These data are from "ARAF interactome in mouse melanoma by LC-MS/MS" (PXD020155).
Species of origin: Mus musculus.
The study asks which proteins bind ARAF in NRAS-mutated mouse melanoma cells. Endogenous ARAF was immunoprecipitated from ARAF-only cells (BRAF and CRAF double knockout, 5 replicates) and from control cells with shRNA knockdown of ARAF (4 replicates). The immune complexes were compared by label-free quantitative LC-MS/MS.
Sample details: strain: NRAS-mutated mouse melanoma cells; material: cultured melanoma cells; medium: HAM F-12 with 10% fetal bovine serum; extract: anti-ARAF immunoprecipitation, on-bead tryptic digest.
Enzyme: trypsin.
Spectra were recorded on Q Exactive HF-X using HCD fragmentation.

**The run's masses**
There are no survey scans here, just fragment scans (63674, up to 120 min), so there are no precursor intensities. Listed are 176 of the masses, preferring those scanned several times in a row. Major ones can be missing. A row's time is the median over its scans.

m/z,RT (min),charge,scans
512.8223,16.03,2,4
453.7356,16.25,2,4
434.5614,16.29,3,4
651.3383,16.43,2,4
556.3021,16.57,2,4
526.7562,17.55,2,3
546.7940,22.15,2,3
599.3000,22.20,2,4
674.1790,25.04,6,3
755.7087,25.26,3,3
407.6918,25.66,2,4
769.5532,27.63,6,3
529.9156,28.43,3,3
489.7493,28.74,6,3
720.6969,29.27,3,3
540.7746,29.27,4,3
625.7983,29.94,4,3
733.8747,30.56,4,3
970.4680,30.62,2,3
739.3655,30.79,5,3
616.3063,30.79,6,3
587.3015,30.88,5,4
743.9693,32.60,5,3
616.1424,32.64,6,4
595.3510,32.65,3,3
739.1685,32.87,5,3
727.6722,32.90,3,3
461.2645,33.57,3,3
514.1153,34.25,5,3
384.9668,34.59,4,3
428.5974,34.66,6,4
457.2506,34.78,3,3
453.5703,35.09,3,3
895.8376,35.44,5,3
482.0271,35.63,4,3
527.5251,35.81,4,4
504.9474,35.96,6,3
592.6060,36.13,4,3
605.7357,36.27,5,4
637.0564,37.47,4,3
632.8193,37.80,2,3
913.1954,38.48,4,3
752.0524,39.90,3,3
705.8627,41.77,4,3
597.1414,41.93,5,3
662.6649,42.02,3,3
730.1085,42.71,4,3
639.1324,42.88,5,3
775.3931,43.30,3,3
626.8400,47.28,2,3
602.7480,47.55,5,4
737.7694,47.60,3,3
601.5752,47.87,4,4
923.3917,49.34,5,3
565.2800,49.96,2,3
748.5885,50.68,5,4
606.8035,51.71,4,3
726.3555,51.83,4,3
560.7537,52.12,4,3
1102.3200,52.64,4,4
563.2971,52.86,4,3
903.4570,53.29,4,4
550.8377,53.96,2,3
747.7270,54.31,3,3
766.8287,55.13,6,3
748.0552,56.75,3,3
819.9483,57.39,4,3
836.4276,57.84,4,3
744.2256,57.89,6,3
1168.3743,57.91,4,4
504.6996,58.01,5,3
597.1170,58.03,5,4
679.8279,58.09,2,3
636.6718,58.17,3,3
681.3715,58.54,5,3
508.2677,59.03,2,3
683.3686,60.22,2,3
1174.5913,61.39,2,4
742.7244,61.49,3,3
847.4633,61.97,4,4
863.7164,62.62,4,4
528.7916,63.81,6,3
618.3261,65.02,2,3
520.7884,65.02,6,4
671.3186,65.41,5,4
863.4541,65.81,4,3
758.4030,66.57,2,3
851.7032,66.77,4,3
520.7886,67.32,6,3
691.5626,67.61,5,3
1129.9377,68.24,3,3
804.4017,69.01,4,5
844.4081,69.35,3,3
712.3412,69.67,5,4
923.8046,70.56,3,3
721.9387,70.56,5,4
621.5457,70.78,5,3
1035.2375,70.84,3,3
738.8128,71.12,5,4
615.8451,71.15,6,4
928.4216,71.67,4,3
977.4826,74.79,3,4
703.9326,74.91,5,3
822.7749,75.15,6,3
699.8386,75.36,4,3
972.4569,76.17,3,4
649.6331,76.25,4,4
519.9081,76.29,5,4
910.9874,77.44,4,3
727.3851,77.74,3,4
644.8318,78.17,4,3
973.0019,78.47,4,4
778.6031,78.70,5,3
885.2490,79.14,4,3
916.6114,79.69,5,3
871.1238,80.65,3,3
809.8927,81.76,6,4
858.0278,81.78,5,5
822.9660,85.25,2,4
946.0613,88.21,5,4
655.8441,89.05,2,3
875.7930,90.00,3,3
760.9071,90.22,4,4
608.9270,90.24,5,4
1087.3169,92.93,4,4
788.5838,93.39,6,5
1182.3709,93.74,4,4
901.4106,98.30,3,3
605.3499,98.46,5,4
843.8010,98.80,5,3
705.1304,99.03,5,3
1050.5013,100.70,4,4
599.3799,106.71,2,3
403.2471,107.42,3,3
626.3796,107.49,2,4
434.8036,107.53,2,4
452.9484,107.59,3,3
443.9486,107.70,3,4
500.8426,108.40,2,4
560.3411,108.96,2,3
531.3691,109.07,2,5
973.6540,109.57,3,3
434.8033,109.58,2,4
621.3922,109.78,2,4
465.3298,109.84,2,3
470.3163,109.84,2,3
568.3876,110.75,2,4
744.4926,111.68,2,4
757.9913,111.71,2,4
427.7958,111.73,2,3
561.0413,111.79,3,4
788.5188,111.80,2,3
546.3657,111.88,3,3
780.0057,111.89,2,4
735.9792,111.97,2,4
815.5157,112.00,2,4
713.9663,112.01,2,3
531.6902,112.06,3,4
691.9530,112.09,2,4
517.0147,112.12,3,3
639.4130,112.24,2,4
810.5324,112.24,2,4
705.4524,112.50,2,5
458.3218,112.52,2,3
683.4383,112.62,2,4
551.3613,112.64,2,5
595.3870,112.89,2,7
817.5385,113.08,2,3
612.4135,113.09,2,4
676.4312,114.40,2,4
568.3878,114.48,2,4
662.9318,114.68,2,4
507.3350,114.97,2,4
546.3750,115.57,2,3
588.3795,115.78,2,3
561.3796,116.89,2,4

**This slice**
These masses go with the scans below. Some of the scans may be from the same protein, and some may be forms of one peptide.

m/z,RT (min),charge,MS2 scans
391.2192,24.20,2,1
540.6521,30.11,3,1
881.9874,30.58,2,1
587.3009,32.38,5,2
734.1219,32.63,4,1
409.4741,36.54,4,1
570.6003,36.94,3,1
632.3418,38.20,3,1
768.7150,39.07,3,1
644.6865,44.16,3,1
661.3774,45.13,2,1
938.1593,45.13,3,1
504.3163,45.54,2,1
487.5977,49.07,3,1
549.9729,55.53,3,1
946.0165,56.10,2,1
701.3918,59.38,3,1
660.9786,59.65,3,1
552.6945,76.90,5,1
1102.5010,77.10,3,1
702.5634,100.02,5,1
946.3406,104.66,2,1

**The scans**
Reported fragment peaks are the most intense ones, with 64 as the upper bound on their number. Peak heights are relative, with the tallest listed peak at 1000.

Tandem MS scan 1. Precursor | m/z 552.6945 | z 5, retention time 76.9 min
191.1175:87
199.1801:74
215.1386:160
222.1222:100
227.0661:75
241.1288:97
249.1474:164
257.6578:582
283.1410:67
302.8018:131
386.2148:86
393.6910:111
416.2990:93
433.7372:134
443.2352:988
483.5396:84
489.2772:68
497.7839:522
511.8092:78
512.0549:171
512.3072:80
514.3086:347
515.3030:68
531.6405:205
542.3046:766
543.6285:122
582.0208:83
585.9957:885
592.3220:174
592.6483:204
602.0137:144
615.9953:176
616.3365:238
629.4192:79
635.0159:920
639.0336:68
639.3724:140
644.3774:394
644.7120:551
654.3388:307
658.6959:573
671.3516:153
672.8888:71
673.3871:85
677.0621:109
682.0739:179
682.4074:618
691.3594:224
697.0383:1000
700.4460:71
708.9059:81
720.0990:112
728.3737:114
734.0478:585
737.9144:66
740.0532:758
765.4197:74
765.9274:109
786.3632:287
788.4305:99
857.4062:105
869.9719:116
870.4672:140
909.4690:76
Rank 1: unidentified

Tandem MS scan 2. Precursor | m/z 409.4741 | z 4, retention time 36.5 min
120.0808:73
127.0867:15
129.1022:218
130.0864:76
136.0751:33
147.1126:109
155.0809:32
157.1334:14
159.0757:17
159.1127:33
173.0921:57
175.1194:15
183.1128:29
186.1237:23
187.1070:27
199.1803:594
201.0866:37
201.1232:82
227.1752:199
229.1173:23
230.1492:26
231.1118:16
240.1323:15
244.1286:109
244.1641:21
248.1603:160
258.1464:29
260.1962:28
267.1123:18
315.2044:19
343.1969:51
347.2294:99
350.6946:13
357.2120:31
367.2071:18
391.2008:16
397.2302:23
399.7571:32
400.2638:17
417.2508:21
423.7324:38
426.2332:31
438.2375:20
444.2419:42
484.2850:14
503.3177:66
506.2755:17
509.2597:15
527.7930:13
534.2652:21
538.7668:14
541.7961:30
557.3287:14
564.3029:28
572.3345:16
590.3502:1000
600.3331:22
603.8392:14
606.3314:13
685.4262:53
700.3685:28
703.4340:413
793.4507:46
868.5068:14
Rank 1: AEVEGKDLPEHAVLK, good
Protein: Heterogeneous nuclear ribonucleoprotein U (Hnrnpu, Q8VEK3)
Interpreted peaks: 129.1022 = y(1)-H2O, 130.0864 = y(1)-NH3, 147.1126 = y(1), 173.0921 = a(2), 201.0866 = b(2), 260.1962 = y(2), 397.2302 = y(7)^2, 603.8392 = y(11)^2, 793.4507 = y(7)

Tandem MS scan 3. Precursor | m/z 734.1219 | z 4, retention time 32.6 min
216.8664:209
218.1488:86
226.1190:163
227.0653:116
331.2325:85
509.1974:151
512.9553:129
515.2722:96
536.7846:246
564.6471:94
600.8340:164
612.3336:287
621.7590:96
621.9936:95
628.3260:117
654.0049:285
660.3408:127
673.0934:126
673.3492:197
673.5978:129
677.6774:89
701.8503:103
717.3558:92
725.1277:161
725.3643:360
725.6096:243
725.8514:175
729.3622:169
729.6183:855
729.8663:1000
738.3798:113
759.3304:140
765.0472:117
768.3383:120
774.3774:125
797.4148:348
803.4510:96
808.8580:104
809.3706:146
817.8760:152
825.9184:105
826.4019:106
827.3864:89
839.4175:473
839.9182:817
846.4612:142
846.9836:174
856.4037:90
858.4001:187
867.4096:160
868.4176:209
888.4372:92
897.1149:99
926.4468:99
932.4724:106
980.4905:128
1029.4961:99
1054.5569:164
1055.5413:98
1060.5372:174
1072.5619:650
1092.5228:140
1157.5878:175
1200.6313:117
Rank 1: RVAAPQ(deam)DGSPRAPETSGPPPVDHPPPSSK via the M+1 peak, fair; alternatively RVAAPQDGSPRAPETSGPPPVDHPPPSSK via the M+2 peak, speculative
Protein: Steroid receptor RNA activator 1 (Sra1, Q80VJ2), if the peptide is right
Interpreted peaks (first sequence): 515.2722 = y(5), 612.3336 = y(6), 717.3558 = b(14)^2, 729.3622 = prec-H2O^4, 729.6183 = prec-NH3^4, 729.8663 = prec-NH3^4 M+1, 774.3774 = b(23)^3, 839.9182 = b(17)^2, 888.4372 = b(18)^2, 980.4905 = b(10), 1060.5372 = y(10), 1092.5228 = b(22)^2, 1157.5878 = y(11)

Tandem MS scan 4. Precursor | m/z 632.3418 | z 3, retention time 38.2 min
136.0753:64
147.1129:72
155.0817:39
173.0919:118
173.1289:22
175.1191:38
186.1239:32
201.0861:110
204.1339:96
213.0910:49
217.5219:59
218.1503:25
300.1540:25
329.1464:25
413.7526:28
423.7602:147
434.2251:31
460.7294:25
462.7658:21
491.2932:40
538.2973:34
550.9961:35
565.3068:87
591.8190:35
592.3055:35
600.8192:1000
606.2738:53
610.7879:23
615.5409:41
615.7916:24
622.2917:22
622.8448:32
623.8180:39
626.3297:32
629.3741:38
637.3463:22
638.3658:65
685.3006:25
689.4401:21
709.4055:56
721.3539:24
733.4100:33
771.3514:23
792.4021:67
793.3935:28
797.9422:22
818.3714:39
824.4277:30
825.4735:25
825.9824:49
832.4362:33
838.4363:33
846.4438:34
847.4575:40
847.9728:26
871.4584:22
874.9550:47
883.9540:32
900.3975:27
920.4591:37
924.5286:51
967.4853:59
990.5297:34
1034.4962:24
Rank 1: AEVEGKDLPEHAVLKMK via the M+1 peak, tentative
Protein: Heterogeneous nuclear ribonucleoprotein U (Hnrnpu, Q8VEK3), if the peptide is right
Interpreted peaks: 147.1129 = y(1), 173.0919 = a(2), 201.0861 = b(2), 300.1540 = b(3), 413.7526 = y(7)^2, 626.3297 = prec-NH3^3, 689.4401 = y(6), 733.4100 = y(13)^2, 797.9422 = y(14)^2, 824.4277 = b(8)-H2O, 847.4575 = y(15)^2

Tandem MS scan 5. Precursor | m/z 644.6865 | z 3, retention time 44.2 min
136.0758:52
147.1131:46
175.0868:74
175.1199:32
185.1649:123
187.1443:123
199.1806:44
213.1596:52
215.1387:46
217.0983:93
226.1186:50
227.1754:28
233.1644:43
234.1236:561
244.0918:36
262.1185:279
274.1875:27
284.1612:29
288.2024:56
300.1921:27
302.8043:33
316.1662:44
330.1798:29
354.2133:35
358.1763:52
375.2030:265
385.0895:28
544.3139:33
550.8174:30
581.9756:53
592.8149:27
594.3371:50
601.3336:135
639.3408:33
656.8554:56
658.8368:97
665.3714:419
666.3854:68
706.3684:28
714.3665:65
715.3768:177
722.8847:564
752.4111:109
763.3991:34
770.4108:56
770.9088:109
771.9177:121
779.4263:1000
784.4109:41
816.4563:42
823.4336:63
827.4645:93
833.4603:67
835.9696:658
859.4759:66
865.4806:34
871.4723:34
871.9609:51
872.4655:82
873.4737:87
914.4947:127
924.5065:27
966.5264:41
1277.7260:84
Rank 1: NFILDQTNVSAAAQRRK, good
Protein: Heterogeneous nuclear ribonucleoprotein U (Hnrnpu, Q8VEK3)
Interpreted peaks: 147.1131 = y(1), 199.1806 = internal IL-CO, 227.1754 = internal IL, 234.1236 = a(2), 244.0918 = internal DQ, 262.1185 = b(2), 358.1763 = b(3)-NH3, 375.2030 = b(3), 550.8174 = y(10)^2, 656.8554 = y(12)-NH3^2, 665.3714 = y(12)^2, 714.3665 = y(13)-NH3^2, 722.8847 = y(13)^2, 770.9088 = y(14)-NH3^2, 779.4263 = y(14)^2, 835.9696 = y(15)^2, 966.5264 = prec^2

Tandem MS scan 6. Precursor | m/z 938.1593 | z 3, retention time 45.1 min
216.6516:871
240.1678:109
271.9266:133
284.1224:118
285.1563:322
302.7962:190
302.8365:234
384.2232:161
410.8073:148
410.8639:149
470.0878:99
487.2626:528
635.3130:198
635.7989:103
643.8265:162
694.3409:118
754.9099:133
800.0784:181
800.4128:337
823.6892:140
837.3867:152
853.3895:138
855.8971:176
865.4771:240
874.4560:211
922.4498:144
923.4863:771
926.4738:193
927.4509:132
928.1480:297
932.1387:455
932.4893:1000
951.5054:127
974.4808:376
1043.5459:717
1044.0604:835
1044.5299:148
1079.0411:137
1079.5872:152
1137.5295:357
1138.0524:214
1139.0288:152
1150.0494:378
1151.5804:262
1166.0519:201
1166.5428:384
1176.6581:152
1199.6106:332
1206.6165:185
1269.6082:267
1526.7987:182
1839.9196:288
Rank 1: GVQVLPRDTASLSTTPSESPRAQATSR, tentative
Protein: Gephyrin (Gphn, A0JNY3), if the peptide is right
Interpreted peaks: 285.1563 = b(3), 384.2232 = b(4), 487.2626 = y(9)^2, 635.3130 = y(12)-NH3^2, 643.8265 = y(12)^2, 694.3409 = y(13)^2, 754.9099 = b(15)-H2O^2, 865.4771 = b(8), 932.1387 = prec-H2O^3, 932.4893 = prec-NH3^3, 974.4808 = y(19)^2, 1150.0494 = y(22)-NH3^2, 1206.6165 = y(23)-NH3^2, 1269.6082 = y(12)-NH3, 1526.7987 = b(15), 1839.9196 = b(18)

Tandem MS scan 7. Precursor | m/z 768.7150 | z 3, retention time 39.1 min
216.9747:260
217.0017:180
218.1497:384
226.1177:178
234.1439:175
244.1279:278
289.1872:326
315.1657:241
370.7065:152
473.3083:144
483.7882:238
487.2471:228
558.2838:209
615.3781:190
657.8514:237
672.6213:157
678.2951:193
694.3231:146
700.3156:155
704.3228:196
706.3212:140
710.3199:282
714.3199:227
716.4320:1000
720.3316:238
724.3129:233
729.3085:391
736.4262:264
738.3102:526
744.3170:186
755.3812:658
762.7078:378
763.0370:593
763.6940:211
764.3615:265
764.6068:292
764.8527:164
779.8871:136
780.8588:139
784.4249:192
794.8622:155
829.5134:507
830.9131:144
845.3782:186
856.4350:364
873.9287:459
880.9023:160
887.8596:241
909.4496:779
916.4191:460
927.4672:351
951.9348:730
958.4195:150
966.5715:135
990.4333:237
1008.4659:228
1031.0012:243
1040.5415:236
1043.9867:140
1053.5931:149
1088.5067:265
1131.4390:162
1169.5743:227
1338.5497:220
Rank 1: KDSGVASTEDSSSSHITAAALAAK, firm
Protein: Gephyrin (Gphn, A0JNY3)
Interpreted peaks: 218.1497 = y(2), 226.1177 = b(2)-H2O, 244.1279 = b(2), 289.1872 = y(3), 315.1657 = internal SGVA, 473.3083 = y(5), 483.7882 = y(10)^2, 487.2471 = b(5), 558.2838 = b(6), 615.3781 = y(7), 657.8514 = y(14)^2, 716.4320 = y(8), 729.3085 = b(15)-H2O^2, 738.3102 = b(15)^2, 762.7078 = prec-H2O^3, 763.0370 = prec-NH3^3, 779.8871 = y(16)^2, 794.8622 = b(16)^2, 829.5134 = y(9), 845.3782 = b(17)^2, 873.9287 = y(18)^2, 880.9023 = b(18)^2, 909.4496 = y(19)^2, 916.4191 = b(19)^2, 951.9348 = b(20)^2, 966.5715 = y(10), 990.4333 = b(10), 1008.4659 = b(21)^2, 1031.0012 = y(22)^2, 1043.9867 = b(22)^2, 1053.5931 = y(11), 1088.5067 = y(23)^2, 1338.5497 = b(14)

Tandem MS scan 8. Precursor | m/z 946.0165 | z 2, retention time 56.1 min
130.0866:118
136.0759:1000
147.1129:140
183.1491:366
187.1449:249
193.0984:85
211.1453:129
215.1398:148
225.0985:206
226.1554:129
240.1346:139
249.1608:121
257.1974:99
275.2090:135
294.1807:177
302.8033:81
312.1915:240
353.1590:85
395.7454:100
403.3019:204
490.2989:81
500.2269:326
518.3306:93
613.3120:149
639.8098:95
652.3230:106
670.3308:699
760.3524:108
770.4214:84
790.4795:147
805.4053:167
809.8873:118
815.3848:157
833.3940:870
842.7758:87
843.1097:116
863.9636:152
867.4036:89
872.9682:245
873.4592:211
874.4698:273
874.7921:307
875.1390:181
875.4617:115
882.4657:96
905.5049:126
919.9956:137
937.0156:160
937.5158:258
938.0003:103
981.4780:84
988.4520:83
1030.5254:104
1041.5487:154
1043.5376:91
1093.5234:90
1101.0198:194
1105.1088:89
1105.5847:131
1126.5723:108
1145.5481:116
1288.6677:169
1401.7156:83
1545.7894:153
Rank 1: YNQILRIEEELGSKAK, good
Protein: Alpha-enolase (Eno1, P17182)
Interpreted peaks: 130.0866 = y(1)-NH3, 136.0759 = immonium Y, 147.1129 = y(1), 490.2989 = y(5), 770.4214 = b(6)-H2O, 863.9636 = b(15)-H2O^2, 872.9682 = b(15)^2, 937.0156 = prec-H2O^2, 937.5158 = prec-NH3^2, 1288.6677 = b(10), 1545.7894 = b(13)

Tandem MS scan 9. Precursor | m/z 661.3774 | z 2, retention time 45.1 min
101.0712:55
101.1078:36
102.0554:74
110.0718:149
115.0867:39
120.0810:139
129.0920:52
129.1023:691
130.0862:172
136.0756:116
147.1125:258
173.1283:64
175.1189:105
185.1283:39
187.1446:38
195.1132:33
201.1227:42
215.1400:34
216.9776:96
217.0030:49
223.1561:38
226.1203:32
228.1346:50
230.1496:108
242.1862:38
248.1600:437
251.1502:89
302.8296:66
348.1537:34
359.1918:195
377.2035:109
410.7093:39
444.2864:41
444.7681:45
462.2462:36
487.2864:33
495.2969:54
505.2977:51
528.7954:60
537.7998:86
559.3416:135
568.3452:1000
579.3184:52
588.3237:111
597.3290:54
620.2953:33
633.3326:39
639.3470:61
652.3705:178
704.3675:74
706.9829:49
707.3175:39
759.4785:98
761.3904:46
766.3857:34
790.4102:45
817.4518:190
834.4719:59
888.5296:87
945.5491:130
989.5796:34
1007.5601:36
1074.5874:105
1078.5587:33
Rank 1: ADFRTLLKETK, firm
Protein: Transcription elongation regulator 1 (Tcerg1, Q8CGF7)
Interpreted peaks: 101.1078 = immonium K, 102.0554 = immonium E, 120.0810 = immonium F, 129.1023 = y(1)-H2O, 130.0862 = y(1)-NH3, 147.1125 = y(1), 187.1446 = internal TL-CO, 215.1400 = internal TL, 230.1496 = y(2)-H2O, 242.1862 = internal LK, 248.1600 = y(2), 359.1918 = y(3)-H2O, 377.2035 = y(3), 487.2864 = y(4)-H2O, 505.2977 = y(4), 528.7954 = b(9)-H2O^2, 537.7998 = b(9)^2, 559.3416 = y(9)-H2O^2, 568.3452 = y(9)^2, 579.3184 = b(10)-H2O^2, 588.3237 = b(10)^2, 652.3705 = prec-H2O^2, 704.3675 = b(6), 817.4518 = b(7), 945.5491 = b(8), 1074.5874 = b(9)

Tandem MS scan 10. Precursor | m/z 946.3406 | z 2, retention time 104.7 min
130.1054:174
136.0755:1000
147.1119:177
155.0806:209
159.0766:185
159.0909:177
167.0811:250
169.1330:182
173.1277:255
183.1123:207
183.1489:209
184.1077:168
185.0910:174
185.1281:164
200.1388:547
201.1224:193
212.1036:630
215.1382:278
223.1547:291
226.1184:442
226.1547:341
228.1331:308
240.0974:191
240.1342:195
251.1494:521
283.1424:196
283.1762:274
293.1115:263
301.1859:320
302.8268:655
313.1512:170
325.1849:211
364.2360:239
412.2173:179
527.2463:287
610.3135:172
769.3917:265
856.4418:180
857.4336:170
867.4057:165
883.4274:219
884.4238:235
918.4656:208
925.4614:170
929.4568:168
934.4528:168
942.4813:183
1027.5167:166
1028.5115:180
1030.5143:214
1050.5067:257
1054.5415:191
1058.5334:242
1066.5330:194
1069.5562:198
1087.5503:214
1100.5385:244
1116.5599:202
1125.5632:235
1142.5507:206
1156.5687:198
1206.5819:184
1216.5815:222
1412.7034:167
Rank 1: no confident match

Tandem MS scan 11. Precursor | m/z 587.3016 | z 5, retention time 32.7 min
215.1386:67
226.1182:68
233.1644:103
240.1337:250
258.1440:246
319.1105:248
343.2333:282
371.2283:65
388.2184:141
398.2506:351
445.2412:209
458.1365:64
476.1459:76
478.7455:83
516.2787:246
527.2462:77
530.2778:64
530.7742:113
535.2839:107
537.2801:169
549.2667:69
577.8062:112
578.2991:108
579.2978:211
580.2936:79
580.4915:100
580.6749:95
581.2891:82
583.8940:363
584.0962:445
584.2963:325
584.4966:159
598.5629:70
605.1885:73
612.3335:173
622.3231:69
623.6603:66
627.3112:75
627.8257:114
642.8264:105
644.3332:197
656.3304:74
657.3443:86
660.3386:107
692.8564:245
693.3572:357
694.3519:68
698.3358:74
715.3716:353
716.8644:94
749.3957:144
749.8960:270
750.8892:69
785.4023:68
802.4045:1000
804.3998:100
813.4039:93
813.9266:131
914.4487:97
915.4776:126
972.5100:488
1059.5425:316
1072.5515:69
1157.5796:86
Rank 1: RVAAPQDGSPRAPETSGPPPVDHPPPSSK via the M+1 peak, good
Protein: Steroid receptor RNA activator 1 (Sra1, Q80VJ2)
Interpreted peaks: 240.1337 = internal AAP, 258.1440 = y(5)^2, 398.2506 = b(4), 530.7742 = y(10)^2, 579.2978 = y(11)^2, 612.3335 = y(6), 627.8257 = y(12)^2, 656.3304 = y(13)^2, 716.8644 = b(14)^2, 749.3957 = y(7), 1157.5796 = y(11)

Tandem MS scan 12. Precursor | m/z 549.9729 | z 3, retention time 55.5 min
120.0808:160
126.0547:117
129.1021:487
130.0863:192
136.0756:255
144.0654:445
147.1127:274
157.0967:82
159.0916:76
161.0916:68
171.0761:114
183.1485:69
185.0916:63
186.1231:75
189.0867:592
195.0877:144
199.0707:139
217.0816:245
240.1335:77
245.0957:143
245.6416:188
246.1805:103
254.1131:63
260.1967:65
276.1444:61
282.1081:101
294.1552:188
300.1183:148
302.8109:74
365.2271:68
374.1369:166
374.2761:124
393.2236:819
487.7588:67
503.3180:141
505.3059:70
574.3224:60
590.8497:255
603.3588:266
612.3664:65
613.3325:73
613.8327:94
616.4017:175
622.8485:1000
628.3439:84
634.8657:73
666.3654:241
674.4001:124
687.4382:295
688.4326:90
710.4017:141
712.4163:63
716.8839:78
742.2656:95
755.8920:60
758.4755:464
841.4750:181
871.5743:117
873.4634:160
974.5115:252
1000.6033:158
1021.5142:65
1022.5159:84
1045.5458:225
Rank 1: HGVVPLATYMRIYK, firm
Protein: Large ribosomal subunit protein eL21 (Rpl21, O09167)
Interpreted peaks: 129.1021 = y(1)-H2O, 130.0863 = y(1)-NH3, 136.0756 = immonium Y, 147.1127 = y(1), 195.0877 = b(2), 245.6416 = b(5)^2, 276.1444 = b(3)-H2O, 294.1552 = b(3), 365.2271 = a(4), 393.2236 = b(4), 487.7588 = y(7)^2, 603.3588 = b(6), 613.3325 = b(11)^2, 613.8327 = b(11)^2 M+1, 628.3439 = y(10)^2, 674.4001 = b(7), 710.4017 = y(5), 873.4634 = y(6), 974.5115 = y(7), 1045.5458 = y(8)
Likely co-fragmented peptide: DTTSPM(ox)ELAALEKVK, charge 3, m/z 550.29; its peaks: 217.0816 = b(2), 246.1805 = y(2), 374.2761 = y(3), 503.3180 = y(4), 616.4017 = y(5), 687.4382 = y(6), 758.4755 = y(7), 1000.6033 = y(9)

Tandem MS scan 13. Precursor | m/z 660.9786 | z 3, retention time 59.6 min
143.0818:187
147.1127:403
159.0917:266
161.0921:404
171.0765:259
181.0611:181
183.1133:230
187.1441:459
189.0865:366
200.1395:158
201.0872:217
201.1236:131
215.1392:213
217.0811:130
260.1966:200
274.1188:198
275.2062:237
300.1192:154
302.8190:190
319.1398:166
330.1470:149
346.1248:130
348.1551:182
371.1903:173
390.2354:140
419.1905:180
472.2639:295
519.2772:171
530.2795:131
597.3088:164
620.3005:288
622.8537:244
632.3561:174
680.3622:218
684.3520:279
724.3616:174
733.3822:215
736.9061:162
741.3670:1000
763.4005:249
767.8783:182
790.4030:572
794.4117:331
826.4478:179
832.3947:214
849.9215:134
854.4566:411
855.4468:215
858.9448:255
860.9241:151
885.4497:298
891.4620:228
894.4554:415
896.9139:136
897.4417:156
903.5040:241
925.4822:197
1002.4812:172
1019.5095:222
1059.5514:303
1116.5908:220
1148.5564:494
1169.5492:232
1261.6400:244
Rank 1: TSEESWIEQQMLEDKK, firm
Protein: OTU domain-containing protein 5 (Otud5, Q3U2S4)
Interpreted peaks: 147.1127 = y(1), 159.0917 = immonium W, 161.0921 = a(2), 171.0765 = b(2)-H2O, 189.0865 = b(2), 275.2062 = y(2), 300.1192 = b(3)-H2O, 346.1248 = internal SEE, 371.1903 = internal IEQ, 390.2354 = y(3), 519.2772 = y(4), 632.3561 = y(5), 724.3616 = y(11)^2, 763.4005 = y(6), 767.8783 = y(12)^2, 832.3947 = y(13)^2, 891.4620 = y(7), 896.9139 = y(14)^2, 1002.4812 = y(8)-NH3, 1019.5095 = y(8), 1148.5564 = y(9), 1261.6400 = y(10)

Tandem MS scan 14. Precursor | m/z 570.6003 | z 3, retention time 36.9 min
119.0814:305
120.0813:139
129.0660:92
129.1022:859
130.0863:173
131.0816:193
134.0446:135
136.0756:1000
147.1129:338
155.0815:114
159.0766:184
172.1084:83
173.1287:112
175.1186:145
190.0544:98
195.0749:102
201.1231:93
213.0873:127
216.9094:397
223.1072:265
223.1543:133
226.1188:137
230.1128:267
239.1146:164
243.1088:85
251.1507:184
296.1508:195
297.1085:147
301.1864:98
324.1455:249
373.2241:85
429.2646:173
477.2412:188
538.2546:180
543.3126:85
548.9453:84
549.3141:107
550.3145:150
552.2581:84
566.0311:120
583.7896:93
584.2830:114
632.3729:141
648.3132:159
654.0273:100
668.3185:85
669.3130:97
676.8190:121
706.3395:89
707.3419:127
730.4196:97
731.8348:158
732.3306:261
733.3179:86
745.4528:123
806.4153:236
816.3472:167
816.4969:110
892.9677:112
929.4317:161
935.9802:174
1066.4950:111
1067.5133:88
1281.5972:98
Rank 1: TQQASQHIRFSEYD, firm
Protein: La-related protein 7 (Larp7, Q05CL8)
Interpreted peaks: 120.0813 = immonium F, 134.0446 = y(1), 136.0756 = immonium Y, 213.0873 = b(2)-NH3, 230.1128 = b(2), 297.1085 = y(2), 676.8190 = y(11)^2, 707.3419 = b(12)^2, 731.8348 = y(12)-H2O^2, 732.3306 = y(12)-NH3^2, 816.3472 = y(6), 929.4317 = y(7), 1066.4950 = y(8), 1281.5972 = y(10)

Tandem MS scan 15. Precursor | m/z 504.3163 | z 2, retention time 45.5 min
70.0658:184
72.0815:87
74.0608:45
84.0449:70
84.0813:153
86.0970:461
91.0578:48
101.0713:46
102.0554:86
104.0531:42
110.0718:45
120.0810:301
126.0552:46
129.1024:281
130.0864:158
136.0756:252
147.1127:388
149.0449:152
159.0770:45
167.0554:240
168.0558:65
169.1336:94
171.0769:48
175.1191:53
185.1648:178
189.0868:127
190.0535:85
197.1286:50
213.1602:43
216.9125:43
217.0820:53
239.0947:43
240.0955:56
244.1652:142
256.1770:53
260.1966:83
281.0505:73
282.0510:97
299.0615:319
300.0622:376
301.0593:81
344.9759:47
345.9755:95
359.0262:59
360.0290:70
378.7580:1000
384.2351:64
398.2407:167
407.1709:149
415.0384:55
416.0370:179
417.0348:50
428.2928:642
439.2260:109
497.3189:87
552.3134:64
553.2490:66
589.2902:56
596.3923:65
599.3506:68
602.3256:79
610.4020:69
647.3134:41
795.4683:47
Rank 1: LVPVNQIPK, tentative
Protein: von Willebrand factor A domain-containing protein 8 (Vwa8, Q8CC88), if the peptide is right
Interpreted peaks: 70.0658 = immonium P, 72.0815 = immonium V, 84.0449 = immonium Q-NH3, 84.0813 = immonium K-NH3, 86.0970 = immonium L/I, 101.0713 = immonium Q, 129.1024 = y(1)-H2O, 130.0864 = y(1)-NH3, 147.1127 = y(1), 185.1648 = a(2), 213.1602 = b(2), 244.1652 = y(2), 398.2407 = y(7)^2, 439.2260 = internal PVNQ, 552.3134 = internal PVNQI, 599.3506 = y(5), 795.4683 = y(7)

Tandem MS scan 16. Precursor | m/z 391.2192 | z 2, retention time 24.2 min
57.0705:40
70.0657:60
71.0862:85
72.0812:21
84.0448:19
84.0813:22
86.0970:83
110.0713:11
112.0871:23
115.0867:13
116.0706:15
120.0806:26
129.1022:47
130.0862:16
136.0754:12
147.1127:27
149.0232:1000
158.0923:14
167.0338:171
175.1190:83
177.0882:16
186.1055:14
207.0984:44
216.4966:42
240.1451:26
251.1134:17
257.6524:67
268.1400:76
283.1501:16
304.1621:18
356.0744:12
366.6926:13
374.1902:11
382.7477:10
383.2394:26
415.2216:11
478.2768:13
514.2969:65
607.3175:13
Rank 1: no peptide assigned

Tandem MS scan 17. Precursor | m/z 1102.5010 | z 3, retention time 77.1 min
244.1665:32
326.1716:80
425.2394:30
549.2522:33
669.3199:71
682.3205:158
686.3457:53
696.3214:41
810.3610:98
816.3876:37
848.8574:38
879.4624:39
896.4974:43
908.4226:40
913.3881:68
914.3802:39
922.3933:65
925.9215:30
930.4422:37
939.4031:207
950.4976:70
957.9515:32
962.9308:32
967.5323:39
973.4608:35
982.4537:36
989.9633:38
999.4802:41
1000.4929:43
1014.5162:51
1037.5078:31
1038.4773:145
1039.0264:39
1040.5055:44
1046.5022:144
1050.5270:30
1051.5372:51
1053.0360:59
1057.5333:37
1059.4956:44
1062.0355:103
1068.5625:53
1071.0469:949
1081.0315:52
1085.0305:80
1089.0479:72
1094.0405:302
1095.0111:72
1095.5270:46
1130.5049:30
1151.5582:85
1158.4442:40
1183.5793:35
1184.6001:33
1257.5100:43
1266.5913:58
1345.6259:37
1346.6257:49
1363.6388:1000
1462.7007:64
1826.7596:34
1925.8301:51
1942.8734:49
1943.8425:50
Rank 1: QSVDGKAPLATGEDDDDEVPDLVENFDEASK, good
Protein: Transcription factor BTF3 (Btf3, Q64152)
Interpreted peaks: 326.1716 = internal EVP, 425.2394 = internal VPDL, 549.2522 = y(5), 669.3199 = b(7)-NH3, 682.3205 = y(12)^2, 686.3457 = b(7), 696.3214 = y(6), 810.3610 = y(7), 848.8574 = b(17)-H2O^2, 879.4624 = b(9)-NH3, 896.4974 = b(9), 913.3881 = b(18)-H2O^2, 922.3933 = b(18)^2, 939.4031 = y(8), 950.4976 = b(10)-NH3, 962.9308 = b(19)-H2O^2, 967.5323 = b(10), 1038.4773 = y(9), 1051.5372 = b(11)-NH3, 1068.5625 = b(11), 1151.5582 = y(10), 1266.5913 = y(11), 1345.6259 = y(12)-H2O, 1346.6257 = y(12)-NH3, 1363.6388 = y(12), 1462.7007 = y(13), 1826.7596 = b(18)-NH3, 1925.8301 = b(19)-NH3, 1942.8734 = b(19)

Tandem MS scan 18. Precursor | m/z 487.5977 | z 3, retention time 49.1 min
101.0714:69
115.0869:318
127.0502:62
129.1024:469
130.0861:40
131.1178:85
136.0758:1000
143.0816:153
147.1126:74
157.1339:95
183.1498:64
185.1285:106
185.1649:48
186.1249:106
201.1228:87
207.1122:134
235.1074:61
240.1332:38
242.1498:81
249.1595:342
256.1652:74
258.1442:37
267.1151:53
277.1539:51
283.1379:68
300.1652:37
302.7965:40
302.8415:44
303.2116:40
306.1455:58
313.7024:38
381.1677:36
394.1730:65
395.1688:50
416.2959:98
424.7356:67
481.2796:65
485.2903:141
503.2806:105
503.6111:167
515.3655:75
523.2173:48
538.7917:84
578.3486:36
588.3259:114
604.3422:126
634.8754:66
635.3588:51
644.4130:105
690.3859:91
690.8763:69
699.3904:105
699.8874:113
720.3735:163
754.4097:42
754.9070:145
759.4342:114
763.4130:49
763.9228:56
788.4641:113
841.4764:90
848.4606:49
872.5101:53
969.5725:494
Rank 1: GDIVDIKGMGTVQK, good
Protein: Large ribosomal subunit protein eL21 (Rpl21, O09167)
Interpreted peaks: 101.0714 = immonium Q, 129.1024 = y(1)-H2O, 130.0861 = y(1)-NH3, 147.1126 = y(1), 258.1442 = a(3), 424.7356 = y(8)^2, 481.2796 = y(9)^2, 538.7917 = y(10)^2, 588.3259 = y(11)^2, 720.3735 = y(7), 848.4606 = y(8)
Likely co-fragmented peptide: AAYLQENGKPLDEVLRK, charge 4, m/z 486.77; its peaks: 143.0816 = b(2), 303.2116 = y(2), 306.1455 = b(3), 416.2959 = y(3), 515.3655 = y(4), 644.4130 = y(5), 759.4342 = y(6), 969.5725 = y(8)

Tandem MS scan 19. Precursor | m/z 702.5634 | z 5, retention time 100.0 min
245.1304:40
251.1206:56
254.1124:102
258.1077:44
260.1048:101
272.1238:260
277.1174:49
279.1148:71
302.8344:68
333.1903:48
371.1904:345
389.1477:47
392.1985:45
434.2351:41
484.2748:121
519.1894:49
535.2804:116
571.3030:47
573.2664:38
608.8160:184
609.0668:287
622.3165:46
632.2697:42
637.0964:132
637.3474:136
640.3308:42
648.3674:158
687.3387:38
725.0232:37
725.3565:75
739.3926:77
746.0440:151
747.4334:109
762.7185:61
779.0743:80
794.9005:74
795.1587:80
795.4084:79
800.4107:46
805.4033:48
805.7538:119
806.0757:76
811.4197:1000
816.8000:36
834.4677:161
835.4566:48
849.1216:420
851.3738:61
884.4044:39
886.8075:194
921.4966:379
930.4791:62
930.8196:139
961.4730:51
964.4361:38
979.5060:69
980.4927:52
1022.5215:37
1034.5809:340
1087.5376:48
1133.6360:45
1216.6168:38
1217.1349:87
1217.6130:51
Rank 1: LAMQEFMILPVGASSFREAMRIGAEVYHNLK, good
Protein: Alpha-enolase (Eno1, P17182)
Interpreted peaks: 258.1077 = internal GAE, 371.1904 = internal IGAE, 389.1477 = internal MQE, 392.1985 = internal FMI, 573.2664 = b(5), 746.0440 = y(20)^3, 779.0743 = y(21)^3, 811.4197 = y(22)^3, 849.1216 = y(23)^3, 851.3738 = b(7), 886.8075 = y(24)^3, 930.4791 = y(25)^3, 930.8196 = y(25)^3 M+1, 979.5060 = y(26)^3, 1022.5215 = y(27)^3, 1216.6168 = y(22)^2

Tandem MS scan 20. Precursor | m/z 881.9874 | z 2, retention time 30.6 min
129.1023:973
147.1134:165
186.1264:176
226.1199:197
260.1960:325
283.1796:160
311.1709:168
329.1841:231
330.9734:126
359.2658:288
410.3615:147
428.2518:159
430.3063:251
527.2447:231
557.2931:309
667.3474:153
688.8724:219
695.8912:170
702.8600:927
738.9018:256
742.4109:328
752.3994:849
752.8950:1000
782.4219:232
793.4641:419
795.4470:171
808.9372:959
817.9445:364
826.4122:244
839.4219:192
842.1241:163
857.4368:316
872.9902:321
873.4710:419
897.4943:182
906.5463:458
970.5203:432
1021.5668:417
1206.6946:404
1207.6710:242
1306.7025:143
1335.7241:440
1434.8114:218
Relative to scan 2, the neutral mass is about 128.09 Da heavier. Recurring here: that scan's y(1), y(2) and y(7). Shifted by that mass: that scan's b(2) to 329.1841 (b(3) here).
Rank 1: KAEVEGKDLPEHAVLK, firm
Protein: Heterogeneous nuclear ribonucleoprotein U (Hnrnpu, Q8VEK3)
Interpreted peaks: 129.1023 = y(1)-H2O, 147.1134 = y(1), 260.1960 = y(2), 311.1709 = b(3)-H2O, 329.1841 = b(3), 359.2658 = y(3), 428.2518 = b(4), 430.3063 = y(4), 557.2931 = b(5), 667.3474 = b(12)^2, 702.8600 = b(13)^2, 742.4109 = b(7), 752.3994 = b(14)^2, 752.8950 = b(14)^2 M+1, 782.4219 = y(14)^2, 793.4641 = y(7), 808.9372 = b(15)^2, 817.9445 = y(15)^2, 839.4219 = b(8)-H2O, 857.4368 = b(8), 872.9902 = prec-H2O^2, 873.4710 = prec-NH3^2, 906.5463 = y(8), 970.5203 = b(9), 1021.5668 = y(9), 1206.6946 = y(11), 1335.7241 = y(12), 1434.8114 = y(13)

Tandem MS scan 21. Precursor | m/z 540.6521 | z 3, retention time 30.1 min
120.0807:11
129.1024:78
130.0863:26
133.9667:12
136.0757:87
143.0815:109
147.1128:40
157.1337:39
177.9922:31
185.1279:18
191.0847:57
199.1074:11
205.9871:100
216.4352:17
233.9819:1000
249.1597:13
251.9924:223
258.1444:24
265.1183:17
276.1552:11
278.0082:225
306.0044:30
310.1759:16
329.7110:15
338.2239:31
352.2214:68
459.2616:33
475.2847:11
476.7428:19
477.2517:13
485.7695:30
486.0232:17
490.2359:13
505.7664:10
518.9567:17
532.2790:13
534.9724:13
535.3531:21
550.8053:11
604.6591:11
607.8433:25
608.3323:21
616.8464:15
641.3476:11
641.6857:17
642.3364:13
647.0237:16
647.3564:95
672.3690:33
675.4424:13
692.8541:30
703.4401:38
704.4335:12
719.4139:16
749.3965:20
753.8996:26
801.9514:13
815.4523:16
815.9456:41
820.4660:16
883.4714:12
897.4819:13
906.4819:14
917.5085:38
Rank 1: KLRHPAPTMLSIQK, good
Protein: Transcription elongation regulator 1 (Tcerg1, Q8CGF7)
Interpreted peaks: 129.1024 = y(1)-H2O, 130.0863 = y(1)-NH3, 147.1128 = y(1), 258.1444 = y(2)-NH3, 352.2214 = b(6)^2, 459.2616 = y(8)^2, 475.2847 = y(4), 485.7695 = y(9)-H2O^2, 534.9724 = prec-NH3^3, 535.3531 = b(4), 607.8433 = b(11)-H2O^2, 608.3323 = b(11)-NH3^2, 616.8464 = b(11)^2, 675.4424 = a(6), 703.4401 = b(6), 719.4139 = y(6), 820.4660 = y(7), 917.5085 = y(8)

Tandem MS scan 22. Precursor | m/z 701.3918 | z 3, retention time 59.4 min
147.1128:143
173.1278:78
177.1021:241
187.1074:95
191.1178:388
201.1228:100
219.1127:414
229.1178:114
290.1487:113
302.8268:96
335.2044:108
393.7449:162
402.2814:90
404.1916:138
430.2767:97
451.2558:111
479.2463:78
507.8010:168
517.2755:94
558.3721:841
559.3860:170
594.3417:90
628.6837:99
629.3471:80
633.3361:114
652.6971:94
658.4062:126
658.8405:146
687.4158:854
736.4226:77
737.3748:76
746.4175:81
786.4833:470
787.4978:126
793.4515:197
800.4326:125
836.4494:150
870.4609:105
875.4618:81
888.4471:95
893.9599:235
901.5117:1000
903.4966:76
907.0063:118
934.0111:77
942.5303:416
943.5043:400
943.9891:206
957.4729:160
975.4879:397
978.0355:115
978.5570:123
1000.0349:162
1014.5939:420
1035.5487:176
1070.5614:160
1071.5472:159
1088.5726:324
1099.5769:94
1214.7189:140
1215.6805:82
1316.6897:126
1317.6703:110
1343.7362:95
Rank 1: FAANINKESIIDVEGVVRK, firm
Protein: Aspartate--tRNA ligase, cytoplasmic (Dars1, Q922B2)
Interpreted peaks: 147.1128 = y(1), 173.1278 = internal SI-CO, 191.1178 = a(2), 201.1228 = internal SI, 219.1127 = b(2), 229.1178 = internal ID, 290.1487 = b(3), 335.2044 = y(6)-H2O^2, 393.7449 = y(7)^2, 402.2814 = y(3), 404.1916 = b(4), 451.2558 = y(8)^2, 479.2463 = b(9)-H2O^2, 507.8010 = y(9)^2, 517.2755 = b(5), 558.3721 = y(5), 658.8405 = b(12)^2, 687.4158 = y(6), 736.4226 = y(13)^2, 786.4833 = y(7), 793.4515 = y(14)^2, 888.4471 = b(8), 901.5117 = y(8), 907.0063 = y(16)^2, 934.0111 = y(17)-NH3^2, 942.5303 = y(17)^2, 957.4729 = b(9)-H2O, 975.4879 = b(9), 978.0355 = y(18)^2, 1014.5939 = y(9), 1070.5614 = b(10)-H2O, 1071.5472 = b(10)-NH3, 1088.5726 = b(10), 1214.7189 = y(11), 1316.6897 = b(12), 1343.7362 = y(12)

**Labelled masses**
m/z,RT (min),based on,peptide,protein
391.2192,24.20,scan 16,unknown,-
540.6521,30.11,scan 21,KLRHPAPTMLSIQK,Tcerg1
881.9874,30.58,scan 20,KAEVEGKDLPEHAVLK,Hnrnpu
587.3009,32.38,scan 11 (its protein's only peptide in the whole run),RVAAPQDGSPRAPETSGPPPVDHPPPSSK via the M+1 peak,Sra1 (rests on one peptide)
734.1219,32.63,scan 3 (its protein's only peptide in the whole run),RVAAPQ(deam)DGSPRAPETSGPPPVDHPPPSSK via the M+1 peak (uncertain),"Sra1, if the peptide is right (rests on one peptide)"
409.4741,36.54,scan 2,AEVEGKDLPEHAVLK,Hnrnpu
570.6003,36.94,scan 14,TQQASQHIRFSEYD,Larp7
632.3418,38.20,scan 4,AEVEGKDLPEHAVLKMK via the M+1 peak (uncertain),"Hnrnpu, if the peptide is right"
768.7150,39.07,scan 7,KDSGVASTEDSSSSHITAAALAAK,Gphn
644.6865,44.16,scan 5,NFILDQTNVSAAAQRRK,Hnrnpu
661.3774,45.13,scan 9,ADFRTLLKETK,Tcerg1
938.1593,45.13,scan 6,GVQVLPRDTASLSTTPSESPRAQATSR (uncertain),"Gphn, if the peptide is right"
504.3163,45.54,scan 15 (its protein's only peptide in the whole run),LVPVNQIPK (uncertain),"Vwa8, if the peptide is right (rests on one peptide)"
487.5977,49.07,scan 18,GDIVDIKGMGTVQK,Rpl21
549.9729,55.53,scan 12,HGVVPLATYMRIYK,Rpl21
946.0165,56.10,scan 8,YNQILRIEEELGSKAK,Eno1
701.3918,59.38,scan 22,FAANINKESIIDVEGVVRK,Dars1
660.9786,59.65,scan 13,TSEESWIEQQMLEDKK,Otud5
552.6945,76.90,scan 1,unknown,-
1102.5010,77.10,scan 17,QSVDGKAPLATGEDDDDEVPDLVENFDEASK,Btf3
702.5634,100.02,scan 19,LAMQEFMILPVGASSFREAMRIGAEVYHNLK,Eno1
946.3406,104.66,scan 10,unknown,-

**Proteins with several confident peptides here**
- Scans 2, 5 and 20: 3 peptides of Heterogeneous nuclear ribonucleoprotein U (Hnrnpu, Q8VEK3). These scans cover residues 552-568 and 596-611 of its 800 residues. Scan 4 may belong here too.
- Scans 8 and 19: 2 peptides of Alpha-enolase (Eno1, P17182). These scans cover residues 163-193 and 407-422 of its 434 residues.
- Scans 9 and 21: 2 peptides of Transcription elongation regulator 1 (Tcerg1, Q8CGF7). These scans cover residues 588-601 and 1019-1029 of its 1100 residues.
- Scans 12 and 18: 2 peptides of Large ribosomal subunit protein eL21 (Rpl21, O09167). These scans cover residues 22-35 and 37-50 of its 160 residues.